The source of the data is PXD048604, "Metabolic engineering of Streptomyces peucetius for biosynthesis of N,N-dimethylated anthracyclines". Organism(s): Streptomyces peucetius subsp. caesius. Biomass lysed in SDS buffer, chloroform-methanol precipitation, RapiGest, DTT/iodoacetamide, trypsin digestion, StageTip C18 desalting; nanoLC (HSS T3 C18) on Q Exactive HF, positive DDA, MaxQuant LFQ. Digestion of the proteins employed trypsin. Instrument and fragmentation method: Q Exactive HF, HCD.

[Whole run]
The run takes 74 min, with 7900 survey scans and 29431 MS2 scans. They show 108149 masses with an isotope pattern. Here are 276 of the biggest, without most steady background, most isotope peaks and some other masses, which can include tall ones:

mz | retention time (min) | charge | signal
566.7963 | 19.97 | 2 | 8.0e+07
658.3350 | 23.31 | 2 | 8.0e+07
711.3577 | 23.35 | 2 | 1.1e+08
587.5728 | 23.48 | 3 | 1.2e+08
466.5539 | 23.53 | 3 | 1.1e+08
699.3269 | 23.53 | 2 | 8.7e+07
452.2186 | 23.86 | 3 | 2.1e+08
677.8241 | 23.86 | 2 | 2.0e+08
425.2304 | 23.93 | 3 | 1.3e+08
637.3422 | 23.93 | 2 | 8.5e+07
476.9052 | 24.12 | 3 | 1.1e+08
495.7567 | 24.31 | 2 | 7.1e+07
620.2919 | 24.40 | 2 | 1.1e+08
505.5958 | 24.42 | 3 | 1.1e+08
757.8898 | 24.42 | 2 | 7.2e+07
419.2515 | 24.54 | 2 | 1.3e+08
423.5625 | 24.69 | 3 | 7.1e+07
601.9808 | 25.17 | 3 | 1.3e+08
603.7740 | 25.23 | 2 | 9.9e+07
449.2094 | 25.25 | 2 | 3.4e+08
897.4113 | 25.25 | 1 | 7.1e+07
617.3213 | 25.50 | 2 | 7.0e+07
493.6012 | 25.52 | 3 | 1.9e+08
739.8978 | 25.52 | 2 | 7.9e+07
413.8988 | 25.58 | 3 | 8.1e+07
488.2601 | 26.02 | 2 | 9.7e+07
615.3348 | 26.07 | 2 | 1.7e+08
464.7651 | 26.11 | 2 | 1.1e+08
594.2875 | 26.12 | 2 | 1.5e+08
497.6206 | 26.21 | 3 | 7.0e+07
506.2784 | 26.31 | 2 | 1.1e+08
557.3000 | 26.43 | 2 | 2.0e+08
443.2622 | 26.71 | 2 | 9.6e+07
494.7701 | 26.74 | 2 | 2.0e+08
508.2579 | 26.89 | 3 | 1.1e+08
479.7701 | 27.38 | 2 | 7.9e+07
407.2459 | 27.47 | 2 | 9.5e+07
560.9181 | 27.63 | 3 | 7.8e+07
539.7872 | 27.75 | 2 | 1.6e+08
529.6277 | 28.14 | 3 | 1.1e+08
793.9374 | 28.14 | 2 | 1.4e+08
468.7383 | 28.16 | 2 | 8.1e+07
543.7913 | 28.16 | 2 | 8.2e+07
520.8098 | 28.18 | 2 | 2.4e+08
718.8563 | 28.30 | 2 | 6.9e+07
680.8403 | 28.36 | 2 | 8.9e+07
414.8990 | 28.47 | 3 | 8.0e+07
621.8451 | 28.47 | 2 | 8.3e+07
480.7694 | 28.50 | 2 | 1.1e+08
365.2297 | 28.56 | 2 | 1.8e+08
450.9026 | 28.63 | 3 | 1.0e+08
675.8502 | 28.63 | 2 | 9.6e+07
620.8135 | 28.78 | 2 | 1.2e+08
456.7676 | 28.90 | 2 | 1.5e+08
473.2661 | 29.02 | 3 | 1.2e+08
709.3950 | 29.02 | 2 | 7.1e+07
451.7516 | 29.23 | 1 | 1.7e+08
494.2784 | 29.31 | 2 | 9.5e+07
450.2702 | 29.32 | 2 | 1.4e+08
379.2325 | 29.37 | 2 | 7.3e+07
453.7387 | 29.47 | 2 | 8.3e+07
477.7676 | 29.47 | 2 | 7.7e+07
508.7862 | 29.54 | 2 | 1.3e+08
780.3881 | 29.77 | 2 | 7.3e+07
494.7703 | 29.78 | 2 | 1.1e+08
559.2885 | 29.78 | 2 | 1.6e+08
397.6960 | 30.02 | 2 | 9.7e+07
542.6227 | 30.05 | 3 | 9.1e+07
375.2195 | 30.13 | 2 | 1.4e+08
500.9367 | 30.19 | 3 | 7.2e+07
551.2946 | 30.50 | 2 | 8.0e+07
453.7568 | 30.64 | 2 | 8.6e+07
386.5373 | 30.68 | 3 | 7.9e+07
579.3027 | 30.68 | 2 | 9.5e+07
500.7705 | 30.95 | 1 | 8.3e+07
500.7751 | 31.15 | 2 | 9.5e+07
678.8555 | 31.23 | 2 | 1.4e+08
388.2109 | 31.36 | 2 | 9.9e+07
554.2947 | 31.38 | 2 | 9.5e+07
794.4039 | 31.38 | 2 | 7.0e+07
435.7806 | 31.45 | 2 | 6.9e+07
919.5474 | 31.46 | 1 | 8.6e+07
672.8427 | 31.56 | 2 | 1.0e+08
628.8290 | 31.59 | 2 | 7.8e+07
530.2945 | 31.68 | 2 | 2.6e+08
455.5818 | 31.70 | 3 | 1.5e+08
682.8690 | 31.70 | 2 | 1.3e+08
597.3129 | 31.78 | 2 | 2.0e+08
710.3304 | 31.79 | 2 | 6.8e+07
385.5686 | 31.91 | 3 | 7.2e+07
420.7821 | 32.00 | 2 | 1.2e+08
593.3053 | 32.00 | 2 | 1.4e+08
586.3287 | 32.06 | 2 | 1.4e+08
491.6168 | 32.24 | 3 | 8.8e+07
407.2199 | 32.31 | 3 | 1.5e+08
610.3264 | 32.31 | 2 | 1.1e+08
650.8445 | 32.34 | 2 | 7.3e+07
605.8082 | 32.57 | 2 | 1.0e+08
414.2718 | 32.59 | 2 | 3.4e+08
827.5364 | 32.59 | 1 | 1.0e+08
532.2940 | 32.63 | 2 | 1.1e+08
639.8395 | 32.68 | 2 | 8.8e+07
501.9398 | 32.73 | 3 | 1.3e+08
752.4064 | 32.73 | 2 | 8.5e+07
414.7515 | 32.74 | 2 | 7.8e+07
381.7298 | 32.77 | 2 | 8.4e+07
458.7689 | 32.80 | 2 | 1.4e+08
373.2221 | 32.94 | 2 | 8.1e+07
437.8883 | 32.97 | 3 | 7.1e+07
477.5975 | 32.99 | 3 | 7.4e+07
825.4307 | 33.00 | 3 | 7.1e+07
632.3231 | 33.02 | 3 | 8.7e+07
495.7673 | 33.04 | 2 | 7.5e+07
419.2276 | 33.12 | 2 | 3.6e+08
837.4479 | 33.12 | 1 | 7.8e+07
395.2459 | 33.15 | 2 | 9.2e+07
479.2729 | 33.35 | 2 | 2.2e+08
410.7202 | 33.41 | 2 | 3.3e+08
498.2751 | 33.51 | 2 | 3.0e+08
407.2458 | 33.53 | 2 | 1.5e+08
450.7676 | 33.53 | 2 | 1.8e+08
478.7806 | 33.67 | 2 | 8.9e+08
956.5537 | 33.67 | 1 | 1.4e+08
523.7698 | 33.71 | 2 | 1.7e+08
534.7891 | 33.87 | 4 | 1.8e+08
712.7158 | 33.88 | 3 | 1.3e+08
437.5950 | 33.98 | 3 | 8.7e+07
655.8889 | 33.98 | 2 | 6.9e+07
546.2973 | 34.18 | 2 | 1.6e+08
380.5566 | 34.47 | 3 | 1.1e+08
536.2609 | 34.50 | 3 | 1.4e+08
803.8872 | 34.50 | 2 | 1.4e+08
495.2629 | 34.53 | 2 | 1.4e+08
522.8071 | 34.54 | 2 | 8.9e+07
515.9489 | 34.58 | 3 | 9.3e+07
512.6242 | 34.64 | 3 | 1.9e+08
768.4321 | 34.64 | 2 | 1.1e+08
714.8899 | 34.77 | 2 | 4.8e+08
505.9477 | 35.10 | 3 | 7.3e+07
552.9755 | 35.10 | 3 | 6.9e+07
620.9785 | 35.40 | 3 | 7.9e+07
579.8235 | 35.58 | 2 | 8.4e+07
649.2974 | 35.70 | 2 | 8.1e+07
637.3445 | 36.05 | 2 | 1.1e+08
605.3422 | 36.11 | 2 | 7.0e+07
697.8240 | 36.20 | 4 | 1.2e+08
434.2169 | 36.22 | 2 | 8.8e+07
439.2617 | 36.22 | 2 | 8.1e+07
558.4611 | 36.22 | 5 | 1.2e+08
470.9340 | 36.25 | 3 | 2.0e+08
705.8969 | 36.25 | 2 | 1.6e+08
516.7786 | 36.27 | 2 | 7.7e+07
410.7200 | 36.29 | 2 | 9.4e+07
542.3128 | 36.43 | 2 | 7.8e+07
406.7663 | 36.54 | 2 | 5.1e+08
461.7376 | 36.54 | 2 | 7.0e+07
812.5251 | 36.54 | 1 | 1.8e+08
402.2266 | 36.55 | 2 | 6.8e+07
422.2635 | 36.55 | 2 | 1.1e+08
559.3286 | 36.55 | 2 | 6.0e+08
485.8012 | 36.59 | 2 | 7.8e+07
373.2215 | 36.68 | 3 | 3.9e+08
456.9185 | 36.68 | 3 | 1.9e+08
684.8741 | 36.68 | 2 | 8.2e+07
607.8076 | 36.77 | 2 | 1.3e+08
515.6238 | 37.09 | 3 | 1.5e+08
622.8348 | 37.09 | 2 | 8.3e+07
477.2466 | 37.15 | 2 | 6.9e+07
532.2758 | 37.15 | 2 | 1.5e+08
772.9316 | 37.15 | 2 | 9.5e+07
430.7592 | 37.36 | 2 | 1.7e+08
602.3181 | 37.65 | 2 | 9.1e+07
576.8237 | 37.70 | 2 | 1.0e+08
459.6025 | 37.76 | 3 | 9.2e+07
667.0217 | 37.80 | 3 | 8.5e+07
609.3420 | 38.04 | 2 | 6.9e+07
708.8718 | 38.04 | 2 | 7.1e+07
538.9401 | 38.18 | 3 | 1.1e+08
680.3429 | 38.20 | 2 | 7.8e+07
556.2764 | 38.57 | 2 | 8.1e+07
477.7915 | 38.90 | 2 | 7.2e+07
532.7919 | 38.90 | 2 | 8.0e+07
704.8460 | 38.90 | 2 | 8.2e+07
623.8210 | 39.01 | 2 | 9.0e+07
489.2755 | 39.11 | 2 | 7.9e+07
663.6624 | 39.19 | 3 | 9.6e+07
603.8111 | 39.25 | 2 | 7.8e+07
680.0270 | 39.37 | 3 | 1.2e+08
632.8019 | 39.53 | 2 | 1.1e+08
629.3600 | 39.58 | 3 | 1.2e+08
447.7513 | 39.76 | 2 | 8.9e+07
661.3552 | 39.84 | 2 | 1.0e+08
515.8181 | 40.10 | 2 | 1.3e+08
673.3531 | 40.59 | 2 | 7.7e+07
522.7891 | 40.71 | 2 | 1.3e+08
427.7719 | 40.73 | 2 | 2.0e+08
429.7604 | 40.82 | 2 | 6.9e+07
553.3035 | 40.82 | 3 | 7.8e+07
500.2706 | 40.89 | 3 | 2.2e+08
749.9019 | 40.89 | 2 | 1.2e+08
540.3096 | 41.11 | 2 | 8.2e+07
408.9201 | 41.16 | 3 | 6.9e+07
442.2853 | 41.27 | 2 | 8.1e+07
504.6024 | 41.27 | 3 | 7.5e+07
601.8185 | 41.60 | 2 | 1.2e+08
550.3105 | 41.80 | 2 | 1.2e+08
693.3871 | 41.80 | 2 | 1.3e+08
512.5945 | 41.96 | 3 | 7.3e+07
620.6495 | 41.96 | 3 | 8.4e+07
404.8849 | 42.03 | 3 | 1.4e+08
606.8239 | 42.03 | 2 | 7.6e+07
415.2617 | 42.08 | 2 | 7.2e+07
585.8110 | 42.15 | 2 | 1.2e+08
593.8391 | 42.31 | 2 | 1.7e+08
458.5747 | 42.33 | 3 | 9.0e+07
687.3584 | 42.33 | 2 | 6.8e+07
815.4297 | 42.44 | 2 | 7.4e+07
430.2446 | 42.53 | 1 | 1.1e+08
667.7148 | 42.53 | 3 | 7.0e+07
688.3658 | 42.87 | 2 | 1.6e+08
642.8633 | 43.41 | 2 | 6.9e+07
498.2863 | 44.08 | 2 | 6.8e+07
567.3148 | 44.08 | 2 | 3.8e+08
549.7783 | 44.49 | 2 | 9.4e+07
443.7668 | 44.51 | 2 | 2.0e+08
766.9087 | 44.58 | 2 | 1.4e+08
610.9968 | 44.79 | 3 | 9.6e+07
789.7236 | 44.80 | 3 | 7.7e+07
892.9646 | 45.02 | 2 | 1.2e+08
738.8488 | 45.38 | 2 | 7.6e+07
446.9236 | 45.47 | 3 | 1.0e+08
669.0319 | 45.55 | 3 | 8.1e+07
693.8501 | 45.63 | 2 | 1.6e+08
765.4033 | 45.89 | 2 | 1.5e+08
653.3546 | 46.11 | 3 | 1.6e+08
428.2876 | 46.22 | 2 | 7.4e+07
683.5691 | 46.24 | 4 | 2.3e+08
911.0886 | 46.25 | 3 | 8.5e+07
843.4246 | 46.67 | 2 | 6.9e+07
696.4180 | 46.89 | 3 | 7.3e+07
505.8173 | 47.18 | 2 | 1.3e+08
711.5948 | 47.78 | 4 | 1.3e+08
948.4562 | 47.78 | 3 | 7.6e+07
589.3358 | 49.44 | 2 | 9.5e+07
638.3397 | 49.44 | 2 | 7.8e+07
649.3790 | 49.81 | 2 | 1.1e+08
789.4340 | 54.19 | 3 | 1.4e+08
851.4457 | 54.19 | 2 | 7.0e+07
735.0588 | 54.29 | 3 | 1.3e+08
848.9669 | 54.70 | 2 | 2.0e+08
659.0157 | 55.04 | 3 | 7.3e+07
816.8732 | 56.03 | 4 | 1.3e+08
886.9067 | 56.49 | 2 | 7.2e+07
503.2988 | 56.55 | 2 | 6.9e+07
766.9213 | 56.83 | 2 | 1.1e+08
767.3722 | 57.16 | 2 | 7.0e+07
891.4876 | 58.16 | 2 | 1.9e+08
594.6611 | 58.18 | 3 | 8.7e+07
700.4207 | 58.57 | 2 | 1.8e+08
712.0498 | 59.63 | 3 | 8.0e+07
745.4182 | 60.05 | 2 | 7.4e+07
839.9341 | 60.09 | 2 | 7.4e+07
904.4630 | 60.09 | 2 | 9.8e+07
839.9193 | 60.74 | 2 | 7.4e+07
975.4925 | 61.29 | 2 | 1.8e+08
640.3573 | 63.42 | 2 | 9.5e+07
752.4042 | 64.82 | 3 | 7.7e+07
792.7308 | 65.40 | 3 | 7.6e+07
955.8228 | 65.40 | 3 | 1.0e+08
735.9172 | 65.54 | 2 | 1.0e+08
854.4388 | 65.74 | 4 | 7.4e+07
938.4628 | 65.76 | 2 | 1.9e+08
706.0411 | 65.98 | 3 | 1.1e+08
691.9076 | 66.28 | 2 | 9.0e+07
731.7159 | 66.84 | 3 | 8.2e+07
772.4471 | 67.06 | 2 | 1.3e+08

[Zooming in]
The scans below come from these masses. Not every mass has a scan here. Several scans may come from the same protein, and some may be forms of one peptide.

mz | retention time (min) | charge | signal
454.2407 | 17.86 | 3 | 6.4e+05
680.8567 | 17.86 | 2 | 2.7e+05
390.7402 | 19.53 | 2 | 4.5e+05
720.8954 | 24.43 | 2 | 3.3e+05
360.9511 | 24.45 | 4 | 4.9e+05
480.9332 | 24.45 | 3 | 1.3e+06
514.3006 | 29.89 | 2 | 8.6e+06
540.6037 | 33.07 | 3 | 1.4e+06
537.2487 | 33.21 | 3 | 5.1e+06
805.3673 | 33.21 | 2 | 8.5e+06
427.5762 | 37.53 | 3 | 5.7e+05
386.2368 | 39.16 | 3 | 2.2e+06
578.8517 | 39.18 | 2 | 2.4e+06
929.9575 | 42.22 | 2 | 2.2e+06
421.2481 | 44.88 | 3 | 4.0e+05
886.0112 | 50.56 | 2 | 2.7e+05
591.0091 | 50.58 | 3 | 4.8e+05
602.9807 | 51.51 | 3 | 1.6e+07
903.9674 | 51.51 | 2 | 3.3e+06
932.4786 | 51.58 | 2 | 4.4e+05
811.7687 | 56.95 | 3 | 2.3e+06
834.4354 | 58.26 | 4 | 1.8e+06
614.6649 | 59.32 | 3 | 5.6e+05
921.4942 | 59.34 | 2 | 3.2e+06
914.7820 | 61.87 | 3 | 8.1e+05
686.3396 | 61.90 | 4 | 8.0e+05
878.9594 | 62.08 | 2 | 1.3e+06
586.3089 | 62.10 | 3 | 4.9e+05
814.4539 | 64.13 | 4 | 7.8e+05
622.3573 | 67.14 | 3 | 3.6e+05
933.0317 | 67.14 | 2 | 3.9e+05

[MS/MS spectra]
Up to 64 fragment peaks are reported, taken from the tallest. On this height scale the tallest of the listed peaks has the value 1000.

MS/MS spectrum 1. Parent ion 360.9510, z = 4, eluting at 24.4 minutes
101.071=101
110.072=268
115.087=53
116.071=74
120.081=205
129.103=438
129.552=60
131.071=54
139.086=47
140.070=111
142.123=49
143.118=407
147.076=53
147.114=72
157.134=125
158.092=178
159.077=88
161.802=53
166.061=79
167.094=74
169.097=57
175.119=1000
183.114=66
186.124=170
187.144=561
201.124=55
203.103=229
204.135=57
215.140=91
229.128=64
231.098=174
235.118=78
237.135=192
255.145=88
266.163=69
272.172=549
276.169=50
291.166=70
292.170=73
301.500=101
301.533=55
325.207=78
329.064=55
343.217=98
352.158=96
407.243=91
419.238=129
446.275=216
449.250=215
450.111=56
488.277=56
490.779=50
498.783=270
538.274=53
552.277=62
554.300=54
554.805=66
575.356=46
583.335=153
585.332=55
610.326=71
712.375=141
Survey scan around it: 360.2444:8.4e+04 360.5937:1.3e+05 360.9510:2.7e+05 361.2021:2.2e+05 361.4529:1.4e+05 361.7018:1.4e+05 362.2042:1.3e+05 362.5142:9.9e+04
Top candidate: TLTEVGKEHGLTR - high, 99%
Source protein: RNA polymerase sigma factor (OGH68_15070, A0ABY6I6P4)
Peak labels:
175.119 → y1
276.169 → y2
446.275 → y4
583.335 → y5
292.170 → y5(2+)
712.375 → y6
449.250 → y8(2+)
498.783 → y9(2+)
215.140 → b2
158.092 → y1-NH3
186.124 → y3-H2O(2+)
554.300 → y10-H2O(2+)
187.144 → a2
203.103 → internal TE-CO
231.098 → internal TE
110.072 → imm. H
554.805 → y10-H2O(2+) isotope

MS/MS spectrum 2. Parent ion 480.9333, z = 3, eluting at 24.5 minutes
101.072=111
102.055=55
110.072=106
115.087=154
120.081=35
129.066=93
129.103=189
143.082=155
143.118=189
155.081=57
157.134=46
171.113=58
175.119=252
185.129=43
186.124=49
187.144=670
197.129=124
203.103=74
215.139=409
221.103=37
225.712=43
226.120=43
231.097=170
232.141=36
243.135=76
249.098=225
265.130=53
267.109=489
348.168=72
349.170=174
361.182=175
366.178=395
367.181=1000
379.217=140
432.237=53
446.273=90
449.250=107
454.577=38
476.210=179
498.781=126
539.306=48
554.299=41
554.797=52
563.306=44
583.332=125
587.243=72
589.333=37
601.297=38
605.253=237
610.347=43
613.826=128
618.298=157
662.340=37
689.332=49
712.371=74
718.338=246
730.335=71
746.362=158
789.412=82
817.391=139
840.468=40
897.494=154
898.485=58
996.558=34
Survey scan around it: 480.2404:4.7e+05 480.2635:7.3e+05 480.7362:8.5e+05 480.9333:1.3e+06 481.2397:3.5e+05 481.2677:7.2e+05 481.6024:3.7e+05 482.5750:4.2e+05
The same neutral mass as scan 1, in a different charge state and at about the same time. Recurring here: that scan's b2, y1, y4, y5, y6, y8(2+) and y9(2+).
Top candidate: TLTEVGKEHGLTR - high, 99%
Source protein: RNA polymerase sigma factor (OGH68_15070, A0ABY6I6P4)
Peak labels:
175.119 → y1
446.273 → y4
583.332 → y5
712.371 → y6
840.468 → y7
897.494 → y8
449.250 → y8(2+)
996.558 → y9
498.781 → y9(2+)
563.306 → y10(2+)
613.826 → y11(2+)
215.139 → b2
186.124 → y3-H2O(2+)
554.299 → y10-H2O(2+)
554.797 → y10-NH3(2+)
197.129 → b2-H2O
187.144 → a2
102.055 → imm. E
110.072 → imm. H
Probable co-eluting peptide: EILEDGER/2 at m/z 480.74, with b2 243.135, y3 361.182, y4 476.210, y5 605.253, y6 718.338

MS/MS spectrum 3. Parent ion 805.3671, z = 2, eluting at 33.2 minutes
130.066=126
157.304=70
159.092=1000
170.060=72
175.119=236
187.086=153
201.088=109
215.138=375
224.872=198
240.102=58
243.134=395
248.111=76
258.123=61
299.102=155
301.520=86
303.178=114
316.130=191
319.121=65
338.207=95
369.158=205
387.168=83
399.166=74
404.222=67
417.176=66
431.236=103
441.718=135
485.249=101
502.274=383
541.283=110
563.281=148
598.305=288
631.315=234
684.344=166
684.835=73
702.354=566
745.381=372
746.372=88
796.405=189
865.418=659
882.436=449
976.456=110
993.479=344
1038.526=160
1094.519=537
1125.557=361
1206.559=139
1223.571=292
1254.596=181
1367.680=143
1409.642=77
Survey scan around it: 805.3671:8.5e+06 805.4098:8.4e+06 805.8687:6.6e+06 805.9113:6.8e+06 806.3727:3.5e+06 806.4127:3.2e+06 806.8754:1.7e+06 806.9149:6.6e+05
Top candidate: EAWETQYAEAQQR - high, 99%
Peak labels:
175.119 → y1
303.178 → y2
431.236 → y3
502.274 → y4
631.315 → y5
702.354 → y6
865.418 → y7
993.479 → y8
1094.519 → y9
1223.571 → y10
1409.642 → y11
201.088 → b2
387.168 → b3
485.249 → y4-NH3
684.344 → y6-H2O
976.456 → y8-NH3
1206.559 → y10-NH3
369.158 → b3-H2O
258.123 → internal AW
316.130 → internal WE
399.166 → internal WET-H2O
417.176 → internal WET
159.092 → imm. W
Probable co-eluting peptide: ELLESGVHFGHQTR/2 at m/z 805.41, with b2 243.134, y4 541.283, y5 598.305, y7 882.436, y9 1038.526, y10 1125.557, y11 1254.596, y12 1367.680

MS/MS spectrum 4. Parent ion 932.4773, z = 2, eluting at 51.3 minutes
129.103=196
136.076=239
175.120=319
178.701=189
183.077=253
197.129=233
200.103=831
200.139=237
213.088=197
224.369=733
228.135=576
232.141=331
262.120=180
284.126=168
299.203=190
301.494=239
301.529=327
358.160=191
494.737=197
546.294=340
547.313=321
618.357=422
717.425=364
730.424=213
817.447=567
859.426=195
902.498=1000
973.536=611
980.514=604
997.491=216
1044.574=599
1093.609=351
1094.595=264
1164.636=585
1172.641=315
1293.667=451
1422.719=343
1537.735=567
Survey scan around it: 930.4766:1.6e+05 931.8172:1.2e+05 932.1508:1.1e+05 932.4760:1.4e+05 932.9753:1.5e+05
Top candidate: GGIVDEEALYSALK(+57.02)EGR - low, 60%; or GGIVDEEALYSALKE(+57.02)GR - very low, 15%
The peaks do not settle the modification site.
Peak labels (top candidate):
175.120 → y1
232.141 → y2
546.294 → y4
730.424 → y6
817.447 → y7
980.514 → y8
1093.609 → y9
547.313 → y9(2+)
1164.636 → y10
1293.667 → y11
1422.719 → y12
1537.735 → y13
228.135 → b3
200.139 → a3
136.076 → imm. Y

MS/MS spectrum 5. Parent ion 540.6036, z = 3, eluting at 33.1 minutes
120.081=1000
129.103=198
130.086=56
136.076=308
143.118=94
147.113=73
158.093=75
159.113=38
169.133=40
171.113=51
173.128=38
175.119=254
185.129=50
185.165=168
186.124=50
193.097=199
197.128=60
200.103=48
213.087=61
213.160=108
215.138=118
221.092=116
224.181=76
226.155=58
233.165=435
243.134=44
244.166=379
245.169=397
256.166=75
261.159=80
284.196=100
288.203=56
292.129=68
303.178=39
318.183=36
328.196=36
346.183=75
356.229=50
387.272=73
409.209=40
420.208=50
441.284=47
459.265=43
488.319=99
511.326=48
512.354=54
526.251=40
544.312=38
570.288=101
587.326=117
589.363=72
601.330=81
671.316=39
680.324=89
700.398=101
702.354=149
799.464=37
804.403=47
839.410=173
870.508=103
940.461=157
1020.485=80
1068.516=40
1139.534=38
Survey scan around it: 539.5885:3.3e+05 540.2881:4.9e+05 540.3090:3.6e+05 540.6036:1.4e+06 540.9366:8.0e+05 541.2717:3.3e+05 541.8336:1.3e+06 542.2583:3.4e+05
Top candidate: FLGYAQTHDQIGNR - high, 99%
Source protein: Malto-oligosyltrehalose trehalohydrolase (treZ, A0ABY6ILD1)
Peak labels:
175.119 → y1
346.183 → y3
459.265 → y4
587.326 → y5
702.354 → y6
839.410 → y7
420.208 → y7(2+)
940.461 → y8
1068.516 → y9
570.288 → y10(2+)
680.324 → y12(2+)
261.159 → b2
318.183 → b3
158.093 → y1-NH3
526.251 → y9-NH3(2+)
671.316 → y12-H2O(2+)
233.165 → a2
143.118 → internal LG-CO
171.113 → internal LG
193.097 → internal GY-CO
200.103 → internal AQ
221.092 → internal GY
292.129 → internal GYA
120.081 → imm. F
136.076 → imm. Y

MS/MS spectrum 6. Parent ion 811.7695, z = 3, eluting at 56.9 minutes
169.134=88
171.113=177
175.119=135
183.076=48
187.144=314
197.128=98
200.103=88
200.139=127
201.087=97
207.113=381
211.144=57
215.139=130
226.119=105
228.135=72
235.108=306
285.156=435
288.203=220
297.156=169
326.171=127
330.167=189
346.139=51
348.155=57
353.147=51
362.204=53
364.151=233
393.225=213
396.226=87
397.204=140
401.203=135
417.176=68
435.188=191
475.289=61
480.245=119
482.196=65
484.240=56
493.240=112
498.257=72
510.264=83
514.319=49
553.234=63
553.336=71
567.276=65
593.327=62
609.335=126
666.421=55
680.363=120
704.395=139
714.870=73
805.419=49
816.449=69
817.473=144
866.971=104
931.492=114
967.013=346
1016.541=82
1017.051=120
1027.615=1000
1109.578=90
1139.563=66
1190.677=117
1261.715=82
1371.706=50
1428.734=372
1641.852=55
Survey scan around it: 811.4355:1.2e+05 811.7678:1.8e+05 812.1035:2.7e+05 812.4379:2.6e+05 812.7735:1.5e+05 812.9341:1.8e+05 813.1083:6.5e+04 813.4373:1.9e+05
Top candidate: TLDAVAETSQATAVIRPSLDAFR via the M+1 peak - fairly high, 90%
Source protein: Threonine synthase (thrC, A0ABY6I7D7)
Peak labels:
175.119 → y1
393.225 → y3
805.419 → y7
816.449 → y15(2+)
866.971 → y16(2+)
931.492 → y17(2+)
967.013 → y18(2+)
1016.541 → y19(2+)
1109.578 → y21(2+)
215.139 → b2
330.167 → b3
401.203 → b4
197.128 → b2-H2O
187.144 → a2
484.240 → internal PSLDA
1017.051 → y19(2+) isotope

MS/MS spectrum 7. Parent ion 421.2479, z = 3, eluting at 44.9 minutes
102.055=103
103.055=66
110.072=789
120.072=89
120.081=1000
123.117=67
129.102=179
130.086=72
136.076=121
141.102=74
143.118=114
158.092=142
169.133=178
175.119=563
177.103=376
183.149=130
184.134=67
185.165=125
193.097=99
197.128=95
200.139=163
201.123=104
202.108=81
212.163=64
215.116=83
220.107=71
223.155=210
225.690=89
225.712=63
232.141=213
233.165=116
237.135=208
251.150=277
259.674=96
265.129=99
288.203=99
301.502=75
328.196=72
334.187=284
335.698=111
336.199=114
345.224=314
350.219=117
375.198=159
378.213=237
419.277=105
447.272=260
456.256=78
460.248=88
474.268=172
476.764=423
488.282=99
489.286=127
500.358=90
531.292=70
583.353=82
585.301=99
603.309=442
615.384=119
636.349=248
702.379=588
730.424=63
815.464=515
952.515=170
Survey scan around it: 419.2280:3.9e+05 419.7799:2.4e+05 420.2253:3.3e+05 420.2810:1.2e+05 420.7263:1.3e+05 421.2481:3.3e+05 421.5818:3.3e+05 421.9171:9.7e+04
Top candidate: LPVHLVEELGR - high, 99%
Source protein: RNA polymerase sigma factor (OGH68_15070, A0ABY6I6P4)
Peak labels:
175.119 → y1
232.141 → y2
345.224 → y3
474.268 → y4
603.309 → y5
702.379 → y6
815.464 → y7
952.515 → y8
476.764 → y8(2+)
447.272 → b4
158.092 → y1-NH3
215.116 → y2-NH3
328.196 → y3-NH3
456.256 → y4-H2O
585.301 → y5-H2O
183.149 → a2
419.277 → a4
169.133 → internal PV-CO
197.128 → internal PV
223.155 → internal HL-CO
237.135 → internal VH
251.150 → internal HL
334.187 → internal PVH
350.219 → internal VHL
102.055 → imm. E
110.072 → imm. H

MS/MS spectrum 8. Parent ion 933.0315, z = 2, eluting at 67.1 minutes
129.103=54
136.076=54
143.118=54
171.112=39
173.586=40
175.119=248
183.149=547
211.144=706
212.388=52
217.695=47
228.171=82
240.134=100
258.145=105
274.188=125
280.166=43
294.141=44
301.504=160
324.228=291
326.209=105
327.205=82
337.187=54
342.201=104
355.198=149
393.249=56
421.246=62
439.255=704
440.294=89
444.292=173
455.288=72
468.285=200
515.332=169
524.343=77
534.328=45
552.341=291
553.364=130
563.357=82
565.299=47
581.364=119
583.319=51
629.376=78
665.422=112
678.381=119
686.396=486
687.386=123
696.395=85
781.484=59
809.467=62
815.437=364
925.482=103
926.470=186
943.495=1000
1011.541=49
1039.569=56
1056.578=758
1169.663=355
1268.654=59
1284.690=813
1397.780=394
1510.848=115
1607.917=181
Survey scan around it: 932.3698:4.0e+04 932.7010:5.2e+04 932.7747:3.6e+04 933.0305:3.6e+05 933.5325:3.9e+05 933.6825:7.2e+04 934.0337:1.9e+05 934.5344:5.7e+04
Top candidate: SGLPLLDLIQEGNAGLVR - high, 99%
Source protein: RNA polymerase sigma factor (OGH68_15070, A0ABY6I6P4)
Peak labels:
175.119 → y1
274.188 → y2
444.292 → y4
515.332 → y5
629.376 → y6
686.396 → y7
815.437 → y8
943.495 → y9
1056.578 → y10
1169.663 → y11
1284.690 → y12
1397.780 → y13
1510.848 → y14
1607.917 → y15
258.145 → b3
355.198 → b4
468.285 → b5
581.364 → b6
696.395 → b7
809.467 → b8
925.482 → y9-H2O
926.470 → y9-NH3
1039.569 → y10-NH3
240.134 → b3-H2O
337.187 → b4-H2O
563.357 → b6-H2O
678.381 → b7-H2O
327.205 → a4
781.484 → a8
143.118 → internal GL-CO
171.112 → internal GL
183.149 → internal LP-CO
211.144 → internal LP
324.228 → internal LPL
342.201 → internal LLD
439.255 → internal PLLD
455.288 → internal LLDL
552.341 → internal PLLDL
665.422 → internal PLLDLI

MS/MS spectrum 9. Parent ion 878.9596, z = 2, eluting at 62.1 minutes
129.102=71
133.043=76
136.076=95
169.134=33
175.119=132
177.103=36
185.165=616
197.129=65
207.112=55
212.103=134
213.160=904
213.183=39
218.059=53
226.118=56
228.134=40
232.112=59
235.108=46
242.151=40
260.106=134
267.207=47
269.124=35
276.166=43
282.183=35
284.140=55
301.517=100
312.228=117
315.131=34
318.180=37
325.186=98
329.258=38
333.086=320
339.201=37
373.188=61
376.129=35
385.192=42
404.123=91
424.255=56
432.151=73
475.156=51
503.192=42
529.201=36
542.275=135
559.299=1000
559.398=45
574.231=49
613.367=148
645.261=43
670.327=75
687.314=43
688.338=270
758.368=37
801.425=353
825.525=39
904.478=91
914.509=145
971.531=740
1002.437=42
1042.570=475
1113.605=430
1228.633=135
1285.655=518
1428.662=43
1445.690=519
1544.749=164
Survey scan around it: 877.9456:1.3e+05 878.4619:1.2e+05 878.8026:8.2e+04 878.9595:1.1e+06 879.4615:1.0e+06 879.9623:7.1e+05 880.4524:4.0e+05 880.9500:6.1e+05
Top candidate: VLVC(+57.02)GDAAGLLEPWTR - high, 99%
Source protein: Geranylgeranyl reductase family protein (OGH68_04190, A0ABY6I3Z7)
Peak labels:
175.119 → y1
276.166 → y2
559.299 → y4
688.338 → y5
801.425 → y6
914.509 → y7
971.531 → y8
1042.570 → y9
1113.605 → y10
1228.633 → y11
1285.655 → y12
1445.690 → y13
1544.749 → y14
213.160 → b2
312.228 → b3
542.275 → y4-NH3
670.327 → y5-H2O
1428.662 → y13-NH3
185.165 → a2
218.059 → internal C(+57.02)G
232.112 → internal VC(+57.02)-CO
242.151 → internal AGL
260.106 → internal VC(+57.02)
284.140 → internal PW
315.131 → internal GDAA
333.086 → internal C(+57.02)GD
373.188 → internal LVC(+57.02)
404.123 → internal C(+57.02)GDA
133.043 → imm. C(cam)

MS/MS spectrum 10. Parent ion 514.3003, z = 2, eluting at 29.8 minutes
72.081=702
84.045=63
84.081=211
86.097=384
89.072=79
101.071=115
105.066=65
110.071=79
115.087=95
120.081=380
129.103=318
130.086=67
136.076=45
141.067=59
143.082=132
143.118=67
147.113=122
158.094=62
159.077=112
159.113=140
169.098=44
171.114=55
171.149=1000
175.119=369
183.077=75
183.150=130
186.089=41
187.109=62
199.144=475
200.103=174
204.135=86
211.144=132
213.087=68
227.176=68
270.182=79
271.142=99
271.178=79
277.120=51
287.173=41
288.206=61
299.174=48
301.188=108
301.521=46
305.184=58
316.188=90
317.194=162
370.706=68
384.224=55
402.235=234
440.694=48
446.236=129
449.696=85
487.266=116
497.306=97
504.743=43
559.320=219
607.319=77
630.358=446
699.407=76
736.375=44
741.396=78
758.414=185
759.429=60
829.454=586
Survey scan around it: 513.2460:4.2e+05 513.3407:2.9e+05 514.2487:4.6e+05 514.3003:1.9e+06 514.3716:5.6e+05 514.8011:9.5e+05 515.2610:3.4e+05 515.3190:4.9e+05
Top candidate: VVAQALEAAR - medium, 70%; or VVAQAIEAAR - very low, 25%
Leucine and isoleucine cannot be told apart here.
Source protein: Threonine synthase (thrC, A0ABY6I7D7)
Peak labels (top candidate):
175.119 → y1
317.194 → y3
446.236 → y4
559.320 → y5
630.358 → y6
758.414 → y7
829.454 → y8
199.144 → b2
270.182 → b3
158.094 → y1-NH3
741.396 → y7-NH3
370.706 → y7-H2O(2+)
171.149 → a2
115.087 → internal AA-CO
143.082 → internal AA
143.118 → internal VA-CO
171.114 → internal VA
200.103 → internal AQ
271.142 → internal AQA
299.174 → internal VAQ
384.224 → internal AQAL
72.081 → imm. V
84.045 → imm. E-H2O
86.097 → imm. L/I
101.071 → imm. Q

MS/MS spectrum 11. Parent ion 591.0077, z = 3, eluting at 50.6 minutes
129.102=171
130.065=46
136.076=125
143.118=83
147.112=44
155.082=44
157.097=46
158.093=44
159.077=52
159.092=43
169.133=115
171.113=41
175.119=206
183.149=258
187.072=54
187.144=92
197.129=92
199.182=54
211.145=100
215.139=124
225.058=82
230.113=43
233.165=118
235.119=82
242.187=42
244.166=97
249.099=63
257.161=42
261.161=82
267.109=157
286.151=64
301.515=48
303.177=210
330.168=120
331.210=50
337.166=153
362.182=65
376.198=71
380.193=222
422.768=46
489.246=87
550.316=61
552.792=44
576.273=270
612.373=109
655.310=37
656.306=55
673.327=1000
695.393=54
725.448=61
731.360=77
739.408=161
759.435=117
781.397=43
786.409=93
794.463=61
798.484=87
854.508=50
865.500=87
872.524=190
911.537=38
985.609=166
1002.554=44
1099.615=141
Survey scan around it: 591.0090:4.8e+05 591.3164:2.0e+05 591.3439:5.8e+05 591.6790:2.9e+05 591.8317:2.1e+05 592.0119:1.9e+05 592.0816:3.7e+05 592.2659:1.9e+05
Top candidate: LFLKQELLLPSGEQR - high, 99%
Peak labels:
175.119 → y1
303.177 → y2
489.246 → y4
576.273 → y5
673.327 → y6
337.166 → y6(2+)
786.409 → y7
261.161 → b2
759.435 → b6
872.524 → b7
985.609 → b8
158.093 → y1-NH3
286.151 → y2-NH3
655.310 → y6-H2O
656.306 → y6-NH3
854.508 → b7-H2O
233.165 → a2
159.077 → internal GE-CO
183.149 → internal LP-CO
187.072 → internal GE
211.145 → internal LP
242.187 → internal LK
257.161 → internal KQ
Probable co-eluting peptide: VAPLC(+57.02)TPLATQLPHAVGLAHAAR/4 at m/z 591.83, with b2 171.113, y7 695.393, y8 794.463, y9 865.500, y10 1002.554, y11 1099.615

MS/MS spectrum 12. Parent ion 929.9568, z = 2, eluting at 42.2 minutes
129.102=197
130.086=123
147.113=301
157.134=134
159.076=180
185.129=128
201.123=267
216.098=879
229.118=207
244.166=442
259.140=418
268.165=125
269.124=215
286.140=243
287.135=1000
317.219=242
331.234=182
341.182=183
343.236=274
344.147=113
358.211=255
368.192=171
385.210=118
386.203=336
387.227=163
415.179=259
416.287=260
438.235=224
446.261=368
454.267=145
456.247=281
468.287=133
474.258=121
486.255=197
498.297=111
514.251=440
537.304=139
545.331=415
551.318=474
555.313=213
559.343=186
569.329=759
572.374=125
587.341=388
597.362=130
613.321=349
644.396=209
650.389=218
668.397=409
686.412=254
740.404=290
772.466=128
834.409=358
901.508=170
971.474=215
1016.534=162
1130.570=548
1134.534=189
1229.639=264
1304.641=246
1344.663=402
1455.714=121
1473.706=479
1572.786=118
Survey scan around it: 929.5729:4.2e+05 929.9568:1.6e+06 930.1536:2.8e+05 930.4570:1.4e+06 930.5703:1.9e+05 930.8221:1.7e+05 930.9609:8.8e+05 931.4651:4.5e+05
Top candidate: TGGAVEDVNDEQVVDAIK - high, 99%
Source protein: Threonine synthase (thrC, A0ABY6I7D7)
Peak labels:
147.113 → y1
331.234 → y3
446.261 → y4
545.331 → y5
644.396 → y6
1016.534 → y9
1130.570 → y10
1229.639 → y11
1344.663 → y12
1473.706 → y13
1572.786 → y14
159.076 → b2
216.098 → b3
287.135 → b4
386.203 → b5
129.102 → y1-H2O
130.086 → y1-NH3
269.124 → b4-H2O
368.192 → b5-H2O
259.140 → a4
358.211 → a5
286.140 → internal VDA
344.147 → internal VED
385.210 → internal VVDA
456.247 → internal EQVV
Probable co-eluting peptide: AIEEIGLYHPTYNPSR/2 at m/z 930.47, with b2 185.129, b6 613.321, y7 834.409, y8 971.474, y9 1134.534, y11 1304.641

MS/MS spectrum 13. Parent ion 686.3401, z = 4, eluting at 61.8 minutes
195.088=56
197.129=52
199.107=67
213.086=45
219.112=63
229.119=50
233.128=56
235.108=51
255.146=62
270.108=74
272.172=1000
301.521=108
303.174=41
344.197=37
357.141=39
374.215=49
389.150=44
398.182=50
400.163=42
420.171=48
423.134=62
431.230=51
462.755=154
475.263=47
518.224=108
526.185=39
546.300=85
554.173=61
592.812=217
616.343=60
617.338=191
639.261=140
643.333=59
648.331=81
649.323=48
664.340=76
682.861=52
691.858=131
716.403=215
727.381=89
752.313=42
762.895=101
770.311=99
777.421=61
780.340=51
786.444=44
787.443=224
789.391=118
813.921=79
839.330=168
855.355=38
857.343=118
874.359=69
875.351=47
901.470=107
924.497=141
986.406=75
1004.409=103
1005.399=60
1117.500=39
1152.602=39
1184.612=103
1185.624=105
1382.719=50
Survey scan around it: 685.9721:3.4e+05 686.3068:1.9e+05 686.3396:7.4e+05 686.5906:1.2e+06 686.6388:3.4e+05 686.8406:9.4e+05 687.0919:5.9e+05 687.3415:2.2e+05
Top candidate: GHTDDLMSFLTAAPTPYHAVAAATQR - high, 99%
Peak labels:
303.174 → y2
475.263 → y4
546.300 → y5
617.338 → y6
716.403 → y7
787.443 → y8
924.497 → y9
462.755 → y9(2+)
1184.612 → y11
592.812 → y11(2+)
643.333 → y12(2+)
1382.719 → y13
691.858 → y13(2+)
727.381 → y14(2+)
762.895 → y15(2+)
195.088 → b2
526.185 → b5
639.261 → b6
770.311 → b7
857.343 → b8
1004.409 → b9
1117.500 → b10
682.861 → y13-H2O(2+)
752.313 → b7-H2O
839.330 → b8-H2O
420.171 → b8-H2O(2+)
986.406 → b9-H2O
199.107 → internal PT
229.119 → internal DL
235.108 → internal SF
398.182 → internal PYH
1185.624 → y11 isotope
Probable co-eluting peptide: VNQIGSLTETLDAVELAQR/3 at m/z 686.37, with y3 374.215, y5 616.343, y7 786.444, y8 901.470

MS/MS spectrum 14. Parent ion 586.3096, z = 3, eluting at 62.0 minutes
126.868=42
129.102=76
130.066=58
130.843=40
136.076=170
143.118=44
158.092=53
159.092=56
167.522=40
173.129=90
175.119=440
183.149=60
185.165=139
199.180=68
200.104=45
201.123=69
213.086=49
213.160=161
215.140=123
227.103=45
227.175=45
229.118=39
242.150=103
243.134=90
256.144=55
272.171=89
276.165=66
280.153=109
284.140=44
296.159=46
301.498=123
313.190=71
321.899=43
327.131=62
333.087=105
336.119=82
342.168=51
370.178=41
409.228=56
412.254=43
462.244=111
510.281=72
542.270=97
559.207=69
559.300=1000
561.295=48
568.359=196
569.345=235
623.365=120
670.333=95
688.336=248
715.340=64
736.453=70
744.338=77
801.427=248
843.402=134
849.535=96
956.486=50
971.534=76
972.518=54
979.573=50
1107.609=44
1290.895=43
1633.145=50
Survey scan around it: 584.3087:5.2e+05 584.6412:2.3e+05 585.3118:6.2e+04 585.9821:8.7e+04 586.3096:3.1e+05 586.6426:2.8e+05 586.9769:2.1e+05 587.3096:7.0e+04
The same neutral mass as scan 9, at another charge and at about the same time. Recurring here: scan 9's b2, y1, y2, y4, y5, y6 and y8.
Top candidate: VLVC(+57.02)GDAAGLLEPWTR - high, 99%
Source protein: Geranylgeranyl reductase family protein (OGH68_04190, A0ABY6I3Z7)
Peak labels:
175.119 → y1
276.165 → y2
462.244 → y3
559.300 → y4
280.153 → y4(2+)
688.336 → y5
801.427 → y6
971.534 → y8
213.160 → b2
715.340 → b7
843.402 → b9
956.486 → b10
158.092 → y1-NH3
542.270 → y4-NH3
670.333 → y5-H2O
185.165 → a2
199.180 → internal LL-CO
200.104 → internal AAG
215.140 → internal LE-CO
227.103 → internal EP
227.175 → internal LL
242.150 → internal AGL
243.134 → internal LE
256.144 → internal PW-CO
284.140 → internal PW
333.087 → internal C(+57.02)GD
159.092 → imm. W

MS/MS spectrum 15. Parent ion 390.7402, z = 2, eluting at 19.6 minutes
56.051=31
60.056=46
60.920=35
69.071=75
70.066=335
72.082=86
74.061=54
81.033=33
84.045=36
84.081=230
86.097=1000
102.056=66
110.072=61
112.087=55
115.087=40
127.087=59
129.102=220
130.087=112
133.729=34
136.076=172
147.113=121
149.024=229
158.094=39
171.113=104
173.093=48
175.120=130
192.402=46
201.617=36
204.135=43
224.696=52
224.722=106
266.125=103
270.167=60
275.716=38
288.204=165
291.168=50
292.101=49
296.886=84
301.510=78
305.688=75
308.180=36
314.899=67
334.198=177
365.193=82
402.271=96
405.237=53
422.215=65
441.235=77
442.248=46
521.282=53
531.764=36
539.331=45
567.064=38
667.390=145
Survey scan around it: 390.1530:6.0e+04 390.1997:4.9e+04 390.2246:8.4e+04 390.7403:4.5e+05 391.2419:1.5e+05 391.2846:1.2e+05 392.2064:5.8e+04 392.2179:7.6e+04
Top candidate: IGAHVGVK - medium, 80%
Source protein: Geranylgeranyl reductase family protein (OGH68_04190, A0ABY6I3Z7), if the peptide is right
Peak labels:
147.113 → y1
402.271 → y4
539.331 → y5
270.167 → y5(2+)
305.688 → y6(2+)
667.390 → y7
334.198 → y7(2+)
171.113 → b2
129.102 → y1-H2O
130.087 → y1-NH3
266.125 → internal GAH
365.193 → internal GAHV
72.082 → imm. V
84.081 → imm. K-NH3
86.097 → imm. L/I
110.072 → imm. H

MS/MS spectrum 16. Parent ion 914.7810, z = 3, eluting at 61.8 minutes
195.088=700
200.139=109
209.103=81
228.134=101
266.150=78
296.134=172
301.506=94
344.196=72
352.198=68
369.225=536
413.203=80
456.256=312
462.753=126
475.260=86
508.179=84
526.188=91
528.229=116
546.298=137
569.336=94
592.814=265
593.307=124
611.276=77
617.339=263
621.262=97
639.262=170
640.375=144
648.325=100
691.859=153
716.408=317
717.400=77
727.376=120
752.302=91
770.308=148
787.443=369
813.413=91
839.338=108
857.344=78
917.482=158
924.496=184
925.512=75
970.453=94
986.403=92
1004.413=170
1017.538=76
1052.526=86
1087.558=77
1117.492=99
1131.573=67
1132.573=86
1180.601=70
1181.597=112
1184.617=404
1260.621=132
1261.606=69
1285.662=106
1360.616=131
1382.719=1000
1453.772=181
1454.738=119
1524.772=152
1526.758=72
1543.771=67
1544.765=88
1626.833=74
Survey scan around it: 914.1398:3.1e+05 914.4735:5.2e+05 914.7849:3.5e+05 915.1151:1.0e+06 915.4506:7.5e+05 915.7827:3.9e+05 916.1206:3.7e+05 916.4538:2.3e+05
The same neutral mass as scan 13, in a different charge state and at about the same time. Recurring here: scan 13's y8, y9, y9(2+), y11, y11(2+), y13, y13(2+) and y14(2+).
Top candidate: GHTDDLMSFLTAAPTPYHAVAAATQR - high, 99%
Peak labels:
475.260 → y4
546.298 → y5
617.339 → y6
716.408 → y7
787.443 → y8
924.496 → y9
462.753 → y9(2+)
1087.558 → y10
1184.617 → y11
592.814 → y11(2+)
1285.662 → y12
1382.719 → y13
691.859 → y13(2+)
1453.772 → y14
727.376 → y14(2+)
1524.772 → y15
813.413 → y16(2+)
1052.526 → y20(2+)
195.088 → b2
296.134 → b3
526.188 → b5
639.262 → b6
770.308 → b7
857.344 → b8
1004.413 → b9
1117.492 → b10
1360.616 → b13
508.179 → b5-H2O
621.262 → b6-H2O
752.302 → b7-H2O
839.338 → b8-H2O
986.403 → b9-H2O
611.276 → a6
209.103 → internal HA

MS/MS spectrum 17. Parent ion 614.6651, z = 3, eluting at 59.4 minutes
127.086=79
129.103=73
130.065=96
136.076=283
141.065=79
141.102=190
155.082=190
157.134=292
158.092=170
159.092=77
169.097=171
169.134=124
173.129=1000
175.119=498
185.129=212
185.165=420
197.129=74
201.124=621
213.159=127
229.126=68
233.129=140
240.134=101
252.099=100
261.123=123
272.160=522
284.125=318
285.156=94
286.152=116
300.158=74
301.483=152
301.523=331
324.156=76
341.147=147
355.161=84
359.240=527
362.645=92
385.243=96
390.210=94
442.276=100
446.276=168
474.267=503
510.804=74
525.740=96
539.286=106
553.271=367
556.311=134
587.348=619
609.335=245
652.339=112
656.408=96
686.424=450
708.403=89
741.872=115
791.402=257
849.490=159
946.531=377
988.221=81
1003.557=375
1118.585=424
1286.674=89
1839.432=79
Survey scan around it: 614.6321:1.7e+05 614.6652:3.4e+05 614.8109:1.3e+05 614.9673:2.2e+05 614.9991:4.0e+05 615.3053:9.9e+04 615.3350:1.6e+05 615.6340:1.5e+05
Top candidate: SLAIGNPADGPYVLDIAR - high, 99%
Source protein: Threonine synthase (thrC, A0ABY6I7D7)
Peak labels:
175.119 → y1
359.240 → y3
474.267 → y4
587.348 → y5
686.424 → y6
849.490 → y7
946.531 → y8
1003.557 → y9
1118.585 → y10
1286.674 → y12
201.124 → b2
272.160 → b3
385.243 → b4
556.311 → b6
158.092 → y1-NH3
229.126 → y2-NH3
539.286 → b6-NH3
173.129 → a2
127.086 → internal GP-CO
141.102 → internal PA-CO
155.082 → internal GP
157.134 → internal LA-CO
169.097 → internal PA
185.129 → internal LA
185.165 → internal VL-CO
213.159 → internal VL
233.129 → internal PY-CO
261.123 → internal PY
284.125 → internal PAD
285.156 → internal IGN
300.158 → internal DIA
341.147 → internal PADG
136.076 → imm. Y

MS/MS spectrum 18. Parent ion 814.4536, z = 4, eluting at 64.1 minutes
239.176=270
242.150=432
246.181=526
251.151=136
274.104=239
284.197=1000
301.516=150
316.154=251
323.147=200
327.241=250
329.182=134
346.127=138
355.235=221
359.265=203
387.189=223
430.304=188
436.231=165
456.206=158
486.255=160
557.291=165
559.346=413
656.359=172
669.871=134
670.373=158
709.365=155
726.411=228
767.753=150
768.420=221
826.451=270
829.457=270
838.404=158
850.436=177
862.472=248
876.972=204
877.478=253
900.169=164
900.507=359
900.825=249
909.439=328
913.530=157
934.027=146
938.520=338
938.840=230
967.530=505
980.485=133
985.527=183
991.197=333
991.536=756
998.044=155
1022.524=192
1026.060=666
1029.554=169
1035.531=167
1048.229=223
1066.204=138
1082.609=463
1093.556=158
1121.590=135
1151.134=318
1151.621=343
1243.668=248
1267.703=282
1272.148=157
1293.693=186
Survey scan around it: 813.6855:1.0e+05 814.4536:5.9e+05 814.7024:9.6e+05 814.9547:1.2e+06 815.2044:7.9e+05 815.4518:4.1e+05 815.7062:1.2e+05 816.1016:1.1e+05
Top candidate: LGLASDLVGQHLGQLTAELAPSRGPVDEALVK - high, 99%
Peak labels:
246.181 → y2
359.265 → y3
430.304 → y4
559.346 → y5
1267.703 → y12
669.871 → y13(2+)
726.411 → y14(2+)
876.972 → y17(2+)
1026.060 → y20(2+)
1082.609 → y21(2+)
1151.134 → y22(2+)
767.753 → y22(3+)
1243.668 → y24(2+)
829.457 → y24(3+)
862.472 → y25(3+)
900.169 → y26(3+)
938.520 → y27(3+)
967.530 → y28(3+)
991.197 → y29(3+)
284.197 → b3
355.235 → b4
557.291 → b6
670.373 → b7
826.451 → b9
656.359 → y6-H2O
329.182 → y6-NH3(2+)
985.527 → b20-H2O(2+)
327.241 → a4
242.150 → internal QL
251.151 → internal HL
274.104 → internal ASD
323.147 → internal GQH
387.189 → internal LASD
436.231 → internal GQHL
877.478 → y17(2+) isotope
900.507 → y26(3+) isotope
991.536 → y29(3+) isotope

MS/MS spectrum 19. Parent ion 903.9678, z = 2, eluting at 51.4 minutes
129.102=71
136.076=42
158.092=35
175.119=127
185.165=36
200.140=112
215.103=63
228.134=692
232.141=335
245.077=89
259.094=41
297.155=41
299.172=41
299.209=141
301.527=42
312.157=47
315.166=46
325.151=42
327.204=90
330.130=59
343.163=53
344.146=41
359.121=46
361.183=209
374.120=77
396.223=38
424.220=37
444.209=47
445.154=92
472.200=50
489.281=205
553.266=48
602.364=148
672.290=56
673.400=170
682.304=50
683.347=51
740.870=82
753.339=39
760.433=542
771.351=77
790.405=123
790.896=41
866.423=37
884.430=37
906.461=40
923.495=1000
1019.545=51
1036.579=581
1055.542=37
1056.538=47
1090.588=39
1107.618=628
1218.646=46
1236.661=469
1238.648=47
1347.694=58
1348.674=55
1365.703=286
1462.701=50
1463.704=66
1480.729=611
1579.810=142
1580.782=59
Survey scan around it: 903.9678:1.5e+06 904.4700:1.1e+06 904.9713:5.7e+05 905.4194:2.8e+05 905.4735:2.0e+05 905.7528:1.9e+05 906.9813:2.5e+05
Top candidate: GGIVDEEALYSALKEGR - high, 99%
Peak labels:
175.119 → y1
232.141 → y2
361.183 → y3
489.281 → y4
602.364 → y5
673.400 → y6
760.433 → y7
923.495 → y8
1036.579 → y9
1107.618 → y10
1236.661 → y11
1365.703 → y12
1480.729 → y13
740.870 → y13(2+)
1579.810 → y14
790.405 → y14(2+)
228.134 → b3
327.204 → b4
771.351 → b8
884.430 → b9
158.092 → y1-NH3
906.461 → y8-NH3
1019.545 → y9-NH3
1090.588 → y10-NH3
1218.646 → y11-H2O
1347.694 → y12-H2O
1348.674 → y12-NH3
1463.704 → y13-NH3
424.220 → b5-H2O
553.266 → b6-H2O
682.304 → b7-H2O
753.339 → b8-H2O
866.423 → b9-H2O
200.140 → a3
299.209 → a4
215.103 → internal VD
245.077 → internal DE
259.094 → internal EE
297.155 → internal KEG-H2O
315.166 → internal KEG
330.130 → internal EEA
344.146 → internal VDE
374.120 → internal DEE
445.154 → internal DEEA
136.076 → imm. Y

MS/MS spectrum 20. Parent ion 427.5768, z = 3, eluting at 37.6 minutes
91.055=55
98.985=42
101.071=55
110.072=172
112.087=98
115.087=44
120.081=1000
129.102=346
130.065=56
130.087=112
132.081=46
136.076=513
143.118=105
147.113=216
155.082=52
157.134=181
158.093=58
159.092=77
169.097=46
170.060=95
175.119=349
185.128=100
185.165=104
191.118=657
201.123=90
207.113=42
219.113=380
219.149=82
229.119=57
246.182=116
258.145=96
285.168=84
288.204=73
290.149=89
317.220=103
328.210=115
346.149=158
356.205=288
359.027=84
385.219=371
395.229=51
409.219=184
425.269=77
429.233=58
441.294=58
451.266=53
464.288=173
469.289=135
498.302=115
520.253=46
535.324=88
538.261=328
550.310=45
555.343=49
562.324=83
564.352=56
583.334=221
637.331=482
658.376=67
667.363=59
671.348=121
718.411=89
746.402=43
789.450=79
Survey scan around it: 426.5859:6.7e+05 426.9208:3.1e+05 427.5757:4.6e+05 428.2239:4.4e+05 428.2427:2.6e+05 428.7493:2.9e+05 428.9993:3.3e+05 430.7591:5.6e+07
Top candidate: RQALNYAFAVK - high, 99%
Source protein: Geranylgeranyl reductase family protein (OGH68_04190, A0ABY6I3Z7)
Peak labels:
147.113 → y1
246.182 → y2
317.220 → y3
464.288 → y4
535.324 → y5
285.168 → b2
356.205 → b3
469.289 → b4
583.334 → b5
746.402 → b6
409.219 → b7(2+)
129.102 → y1-H2O
130.087 → y1-NH3
328.210 → a3
441.294 → a4
290.149 → internal AFA
101.071 → imm. Q
112.087 → imm. R-NH3
120.081 → imm. F
136.076 → imm. Y

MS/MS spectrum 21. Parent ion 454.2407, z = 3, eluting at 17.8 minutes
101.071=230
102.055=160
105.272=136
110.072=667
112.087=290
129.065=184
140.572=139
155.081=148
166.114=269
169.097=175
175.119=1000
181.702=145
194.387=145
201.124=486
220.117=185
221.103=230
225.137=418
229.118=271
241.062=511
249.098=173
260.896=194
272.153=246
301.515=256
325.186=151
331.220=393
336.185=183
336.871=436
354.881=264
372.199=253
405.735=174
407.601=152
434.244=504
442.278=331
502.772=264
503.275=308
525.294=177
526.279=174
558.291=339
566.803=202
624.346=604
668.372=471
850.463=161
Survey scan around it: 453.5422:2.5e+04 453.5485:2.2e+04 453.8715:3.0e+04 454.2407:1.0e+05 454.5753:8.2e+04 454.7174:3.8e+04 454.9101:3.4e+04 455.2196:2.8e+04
Top candidate: VEQHGPAVPDRR - high, 99%
Source protein: Geranylgeranyl reductase family protein (OGH68_04190, A0ABY6I3Z7)
Peak labels:
175.119 → y1
331.220 → y2
166.114 → y2(2+)
272.153 → y4(2+)
405.735 → y7(2+)
434.244 → y8(2+)
502.772 → y9(2+)
566.803 → y10(2+)
229.118 → b2
525.294 → y4-H2O
558.291 → y10-NH3(2+)
201.124 → a2
155.081 → internal GP
169.097 → internal PA
325.186 → internal GPAV
101.071 → imm. Q
102.055 → imm. E
110.072 → imm. H
112.087 → imm. R-NH3
503.275 → y9(2+) isotope

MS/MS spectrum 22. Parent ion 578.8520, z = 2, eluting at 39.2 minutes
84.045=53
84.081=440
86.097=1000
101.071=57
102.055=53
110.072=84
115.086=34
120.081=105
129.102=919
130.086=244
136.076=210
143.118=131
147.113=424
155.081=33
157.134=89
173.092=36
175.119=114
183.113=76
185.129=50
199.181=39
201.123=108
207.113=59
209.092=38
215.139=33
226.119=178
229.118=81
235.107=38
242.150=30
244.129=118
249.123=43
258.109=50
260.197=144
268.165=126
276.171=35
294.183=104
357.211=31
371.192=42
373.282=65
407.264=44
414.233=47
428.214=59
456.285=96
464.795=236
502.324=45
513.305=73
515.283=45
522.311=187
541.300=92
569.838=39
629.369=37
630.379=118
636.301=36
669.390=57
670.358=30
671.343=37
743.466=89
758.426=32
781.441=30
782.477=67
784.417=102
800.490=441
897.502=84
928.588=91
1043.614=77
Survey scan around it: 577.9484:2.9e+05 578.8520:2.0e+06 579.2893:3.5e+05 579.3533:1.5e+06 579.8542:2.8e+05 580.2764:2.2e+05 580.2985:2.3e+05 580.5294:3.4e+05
Top candidate: IDKGLQELIK - high, 99%
Source protein: Threonine synthase (thrC, A0ABY6I7D7)
Peak labels:
147.113 → y1
260.197 → y2
373.282 → y3
502.324 → y4
630.379 → y5
743.466 → y6
800.490 → y7
928.588 → y8
464.795 → y8(2+)
1043.614 → y9
522.311 → y9(2+)
229.118 → b2
357.211 → b3
414.233 → b4
784.417 → b7
897.502 → b8
129.102 → y1-H2O
130.086 → y1-NH3
782.477 → y7-H2O
456.285 → y8-NH3(2+)
513.305 → y9-H2O(2+)
201.123 → a2
569.838 → precursor-H2O(2+)
242.150 → internal LQ
244.129 → internal DK
258.109 → internal QE
371.192 → internal LQE
428.214 → internal GLQE
84.045 → imm. E-H2O
84.081 → imm. K-NH3
86.097 → imm. L/I
101.071 → imm. Q
102.055 → imm. E

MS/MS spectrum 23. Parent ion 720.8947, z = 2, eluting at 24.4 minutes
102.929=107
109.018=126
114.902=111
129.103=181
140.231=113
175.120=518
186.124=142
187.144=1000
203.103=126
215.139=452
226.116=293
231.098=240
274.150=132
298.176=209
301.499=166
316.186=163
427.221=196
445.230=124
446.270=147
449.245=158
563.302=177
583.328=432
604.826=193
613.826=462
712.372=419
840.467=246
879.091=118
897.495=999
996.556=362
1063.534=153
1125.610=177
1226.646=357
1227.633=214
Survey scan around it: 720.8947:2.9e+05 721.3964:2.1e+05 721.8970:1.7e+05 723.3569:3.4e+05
The same neutral mass as scan 1, in a different charge state and at about the same time. Recurring here: scan 1's b2, y1, y4, y5, y6 and y8(2+).
Top candidate: TLTEVGKEHGLTR - high, 99%
Source protein: RNA polymerase sigma factor (OGH68_15070, A0ABY6I6P4)
Peak labels:
175.120 → y1
446.270 → y4
583.328 → y5
712.372 → y6
840.467 → y7
897.495 → y8
449.245 → y8(2+)
996.556 → y9
1125.610 → y10
563.302 → y10(2+)
1226.646 → y11
613.826 → y11(2+)
215.139 → b2
316.186 → b3
445.230 → b4
604.826 → y11-H2O(2+)
298.176 → b3-H2O
427.221 → b4-H2O
187.144 → a2
186.124 → internal GK
203.103 → internal TE-CO
231.098 → internal TE

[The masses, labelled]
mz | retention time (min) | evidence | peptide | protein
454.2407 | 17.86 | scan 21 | VEQHGPAVPDRR | Geranylgeranyl reductase family protein (A0ABY6I3Z7)
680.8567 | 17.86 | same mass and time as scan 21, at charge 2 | VEQHGPAVPDRR | Geranylgeranyl reductase family protein (A0ABY6I3Z7)
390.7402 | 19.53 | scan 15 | IGAHVGVK (uncertain) | Geranylgeranyl reductase family protein (A0ABY6I3Z7), if the peptide is right
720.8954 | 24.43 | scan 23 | TLTEVGKEHGLTR | RNA polymerase sigma factor (A0ABY6I6P4)
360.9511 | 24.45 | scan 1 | TLTEVGKEHGLTR | RNA polymerase sigma factor (A0ABY6I6P4)
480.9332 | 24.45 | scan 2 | TLTEVGKEHGLTR | RNA polymerase sigma factor (A0ABY6I6P4)
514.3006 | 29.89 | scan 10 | VVAQALEAAR (I or L uncertain) | thrC
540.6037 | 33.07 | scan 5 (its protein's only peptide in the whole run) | FLGYAQTHDQIGNR | treZ (rests on one peptide)
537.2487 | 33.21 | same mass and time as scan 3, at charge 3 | EAWETQYAEAQQR | -
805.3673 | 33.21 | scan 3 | EAWETQYAEAQQR | -
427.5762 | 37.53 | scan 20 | RQALNYAFAVK | Geranylgeranyl reductase family protein (A0ABY6I3Z7)
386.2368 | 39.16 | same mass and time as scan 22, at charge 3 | IDKGLQELIK | thrC
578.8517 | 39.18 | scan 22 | IDKGLQELIK | thrC
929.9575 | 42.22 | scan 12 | TGGAVEDVNDEQVVDAIK | thrC
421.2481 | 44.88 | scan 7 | LPVHLVEELGR | RNA polymerase sigma factor (A0ABY6I6P4)
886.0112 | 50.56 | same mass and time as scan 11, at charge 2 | LFLKQELLLPSGEQR | -
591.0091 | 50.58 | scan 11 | LFLKQELLLPSGEQR | -
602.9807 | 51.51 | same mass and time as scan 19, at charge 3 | GGIVDEEALYSALKEGR | -
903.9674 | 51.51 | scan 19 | GGIVDEEALYSALKEGR | -
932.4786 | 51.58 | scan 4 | GGIVDEEALYSALK(+57.02)EGR (uncertain) | -
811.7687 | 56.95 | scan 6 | TLDAVAETSQATAVIRPSLDAFR via the M+1 peak | thrC
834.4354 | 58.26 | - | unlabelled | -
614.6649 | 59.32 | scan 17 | SLAIGNPADGPYVLDIAR | thrC
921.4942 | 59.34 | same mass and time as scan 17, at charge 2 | SLAIGNPADGPYVLDIAR | thrC
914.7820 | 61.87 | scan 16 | GHTDDLMSFLTAAPTPYHAVAAATQR | -
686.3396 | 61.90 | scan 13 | GHTDDLMSFLTAAPTPYHAVAAATQR | -
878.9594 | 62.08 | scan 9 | VLVC(+57.02)GDAAGLLEPWTR | Geranylgeranyl reductase family protein (A0ABY6I3Z7)
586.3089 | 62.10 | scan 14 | VLVC(+57.02)GDAAGLLEPWTR | Geranylgeranyl reductase family protein (A0ABY6I3Z7)
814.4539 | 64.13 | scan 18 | LGLASDLVGQHLGQLTAELAPSRGPVDEALVK | -
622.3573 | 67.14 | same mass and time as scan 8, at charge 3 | SGLPLLDLIQEGNAGLVR | RNA polymerase sigma factor (A0ABY6I6P4)
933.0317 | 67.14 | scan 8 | SGLPLLDLIQEGNAGLVR | RNA polymerase sigma factor (A0ABY6I6P4)

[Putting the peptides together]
- Scans 1, 2, 7, 8 and 23: 3 peptides of RNA polymerase sigma factor (OGH68_15070, A0ABY6I6P4). These scans cover residues 127-144, 182-192 and 302-314 of its 341 residues.
- Scans 6, 10, 12, 17 and 22: 5 peptides of Threonine synthase (thrC, A0ABY6I7D7). These scans cover residues 140-149, 275-284, 328-345, 347-364 and 411-433 of its 439 residues.
- Scans 9, 14, 20 and 21: 3 peptides of Geranylgeranyl reductase family protein (OGH68_04190, A0ABY6I3Z7). These scans cover residues 138-149, 284-299 and 330-340 of its 414 residues. Scan 15 may belong here too.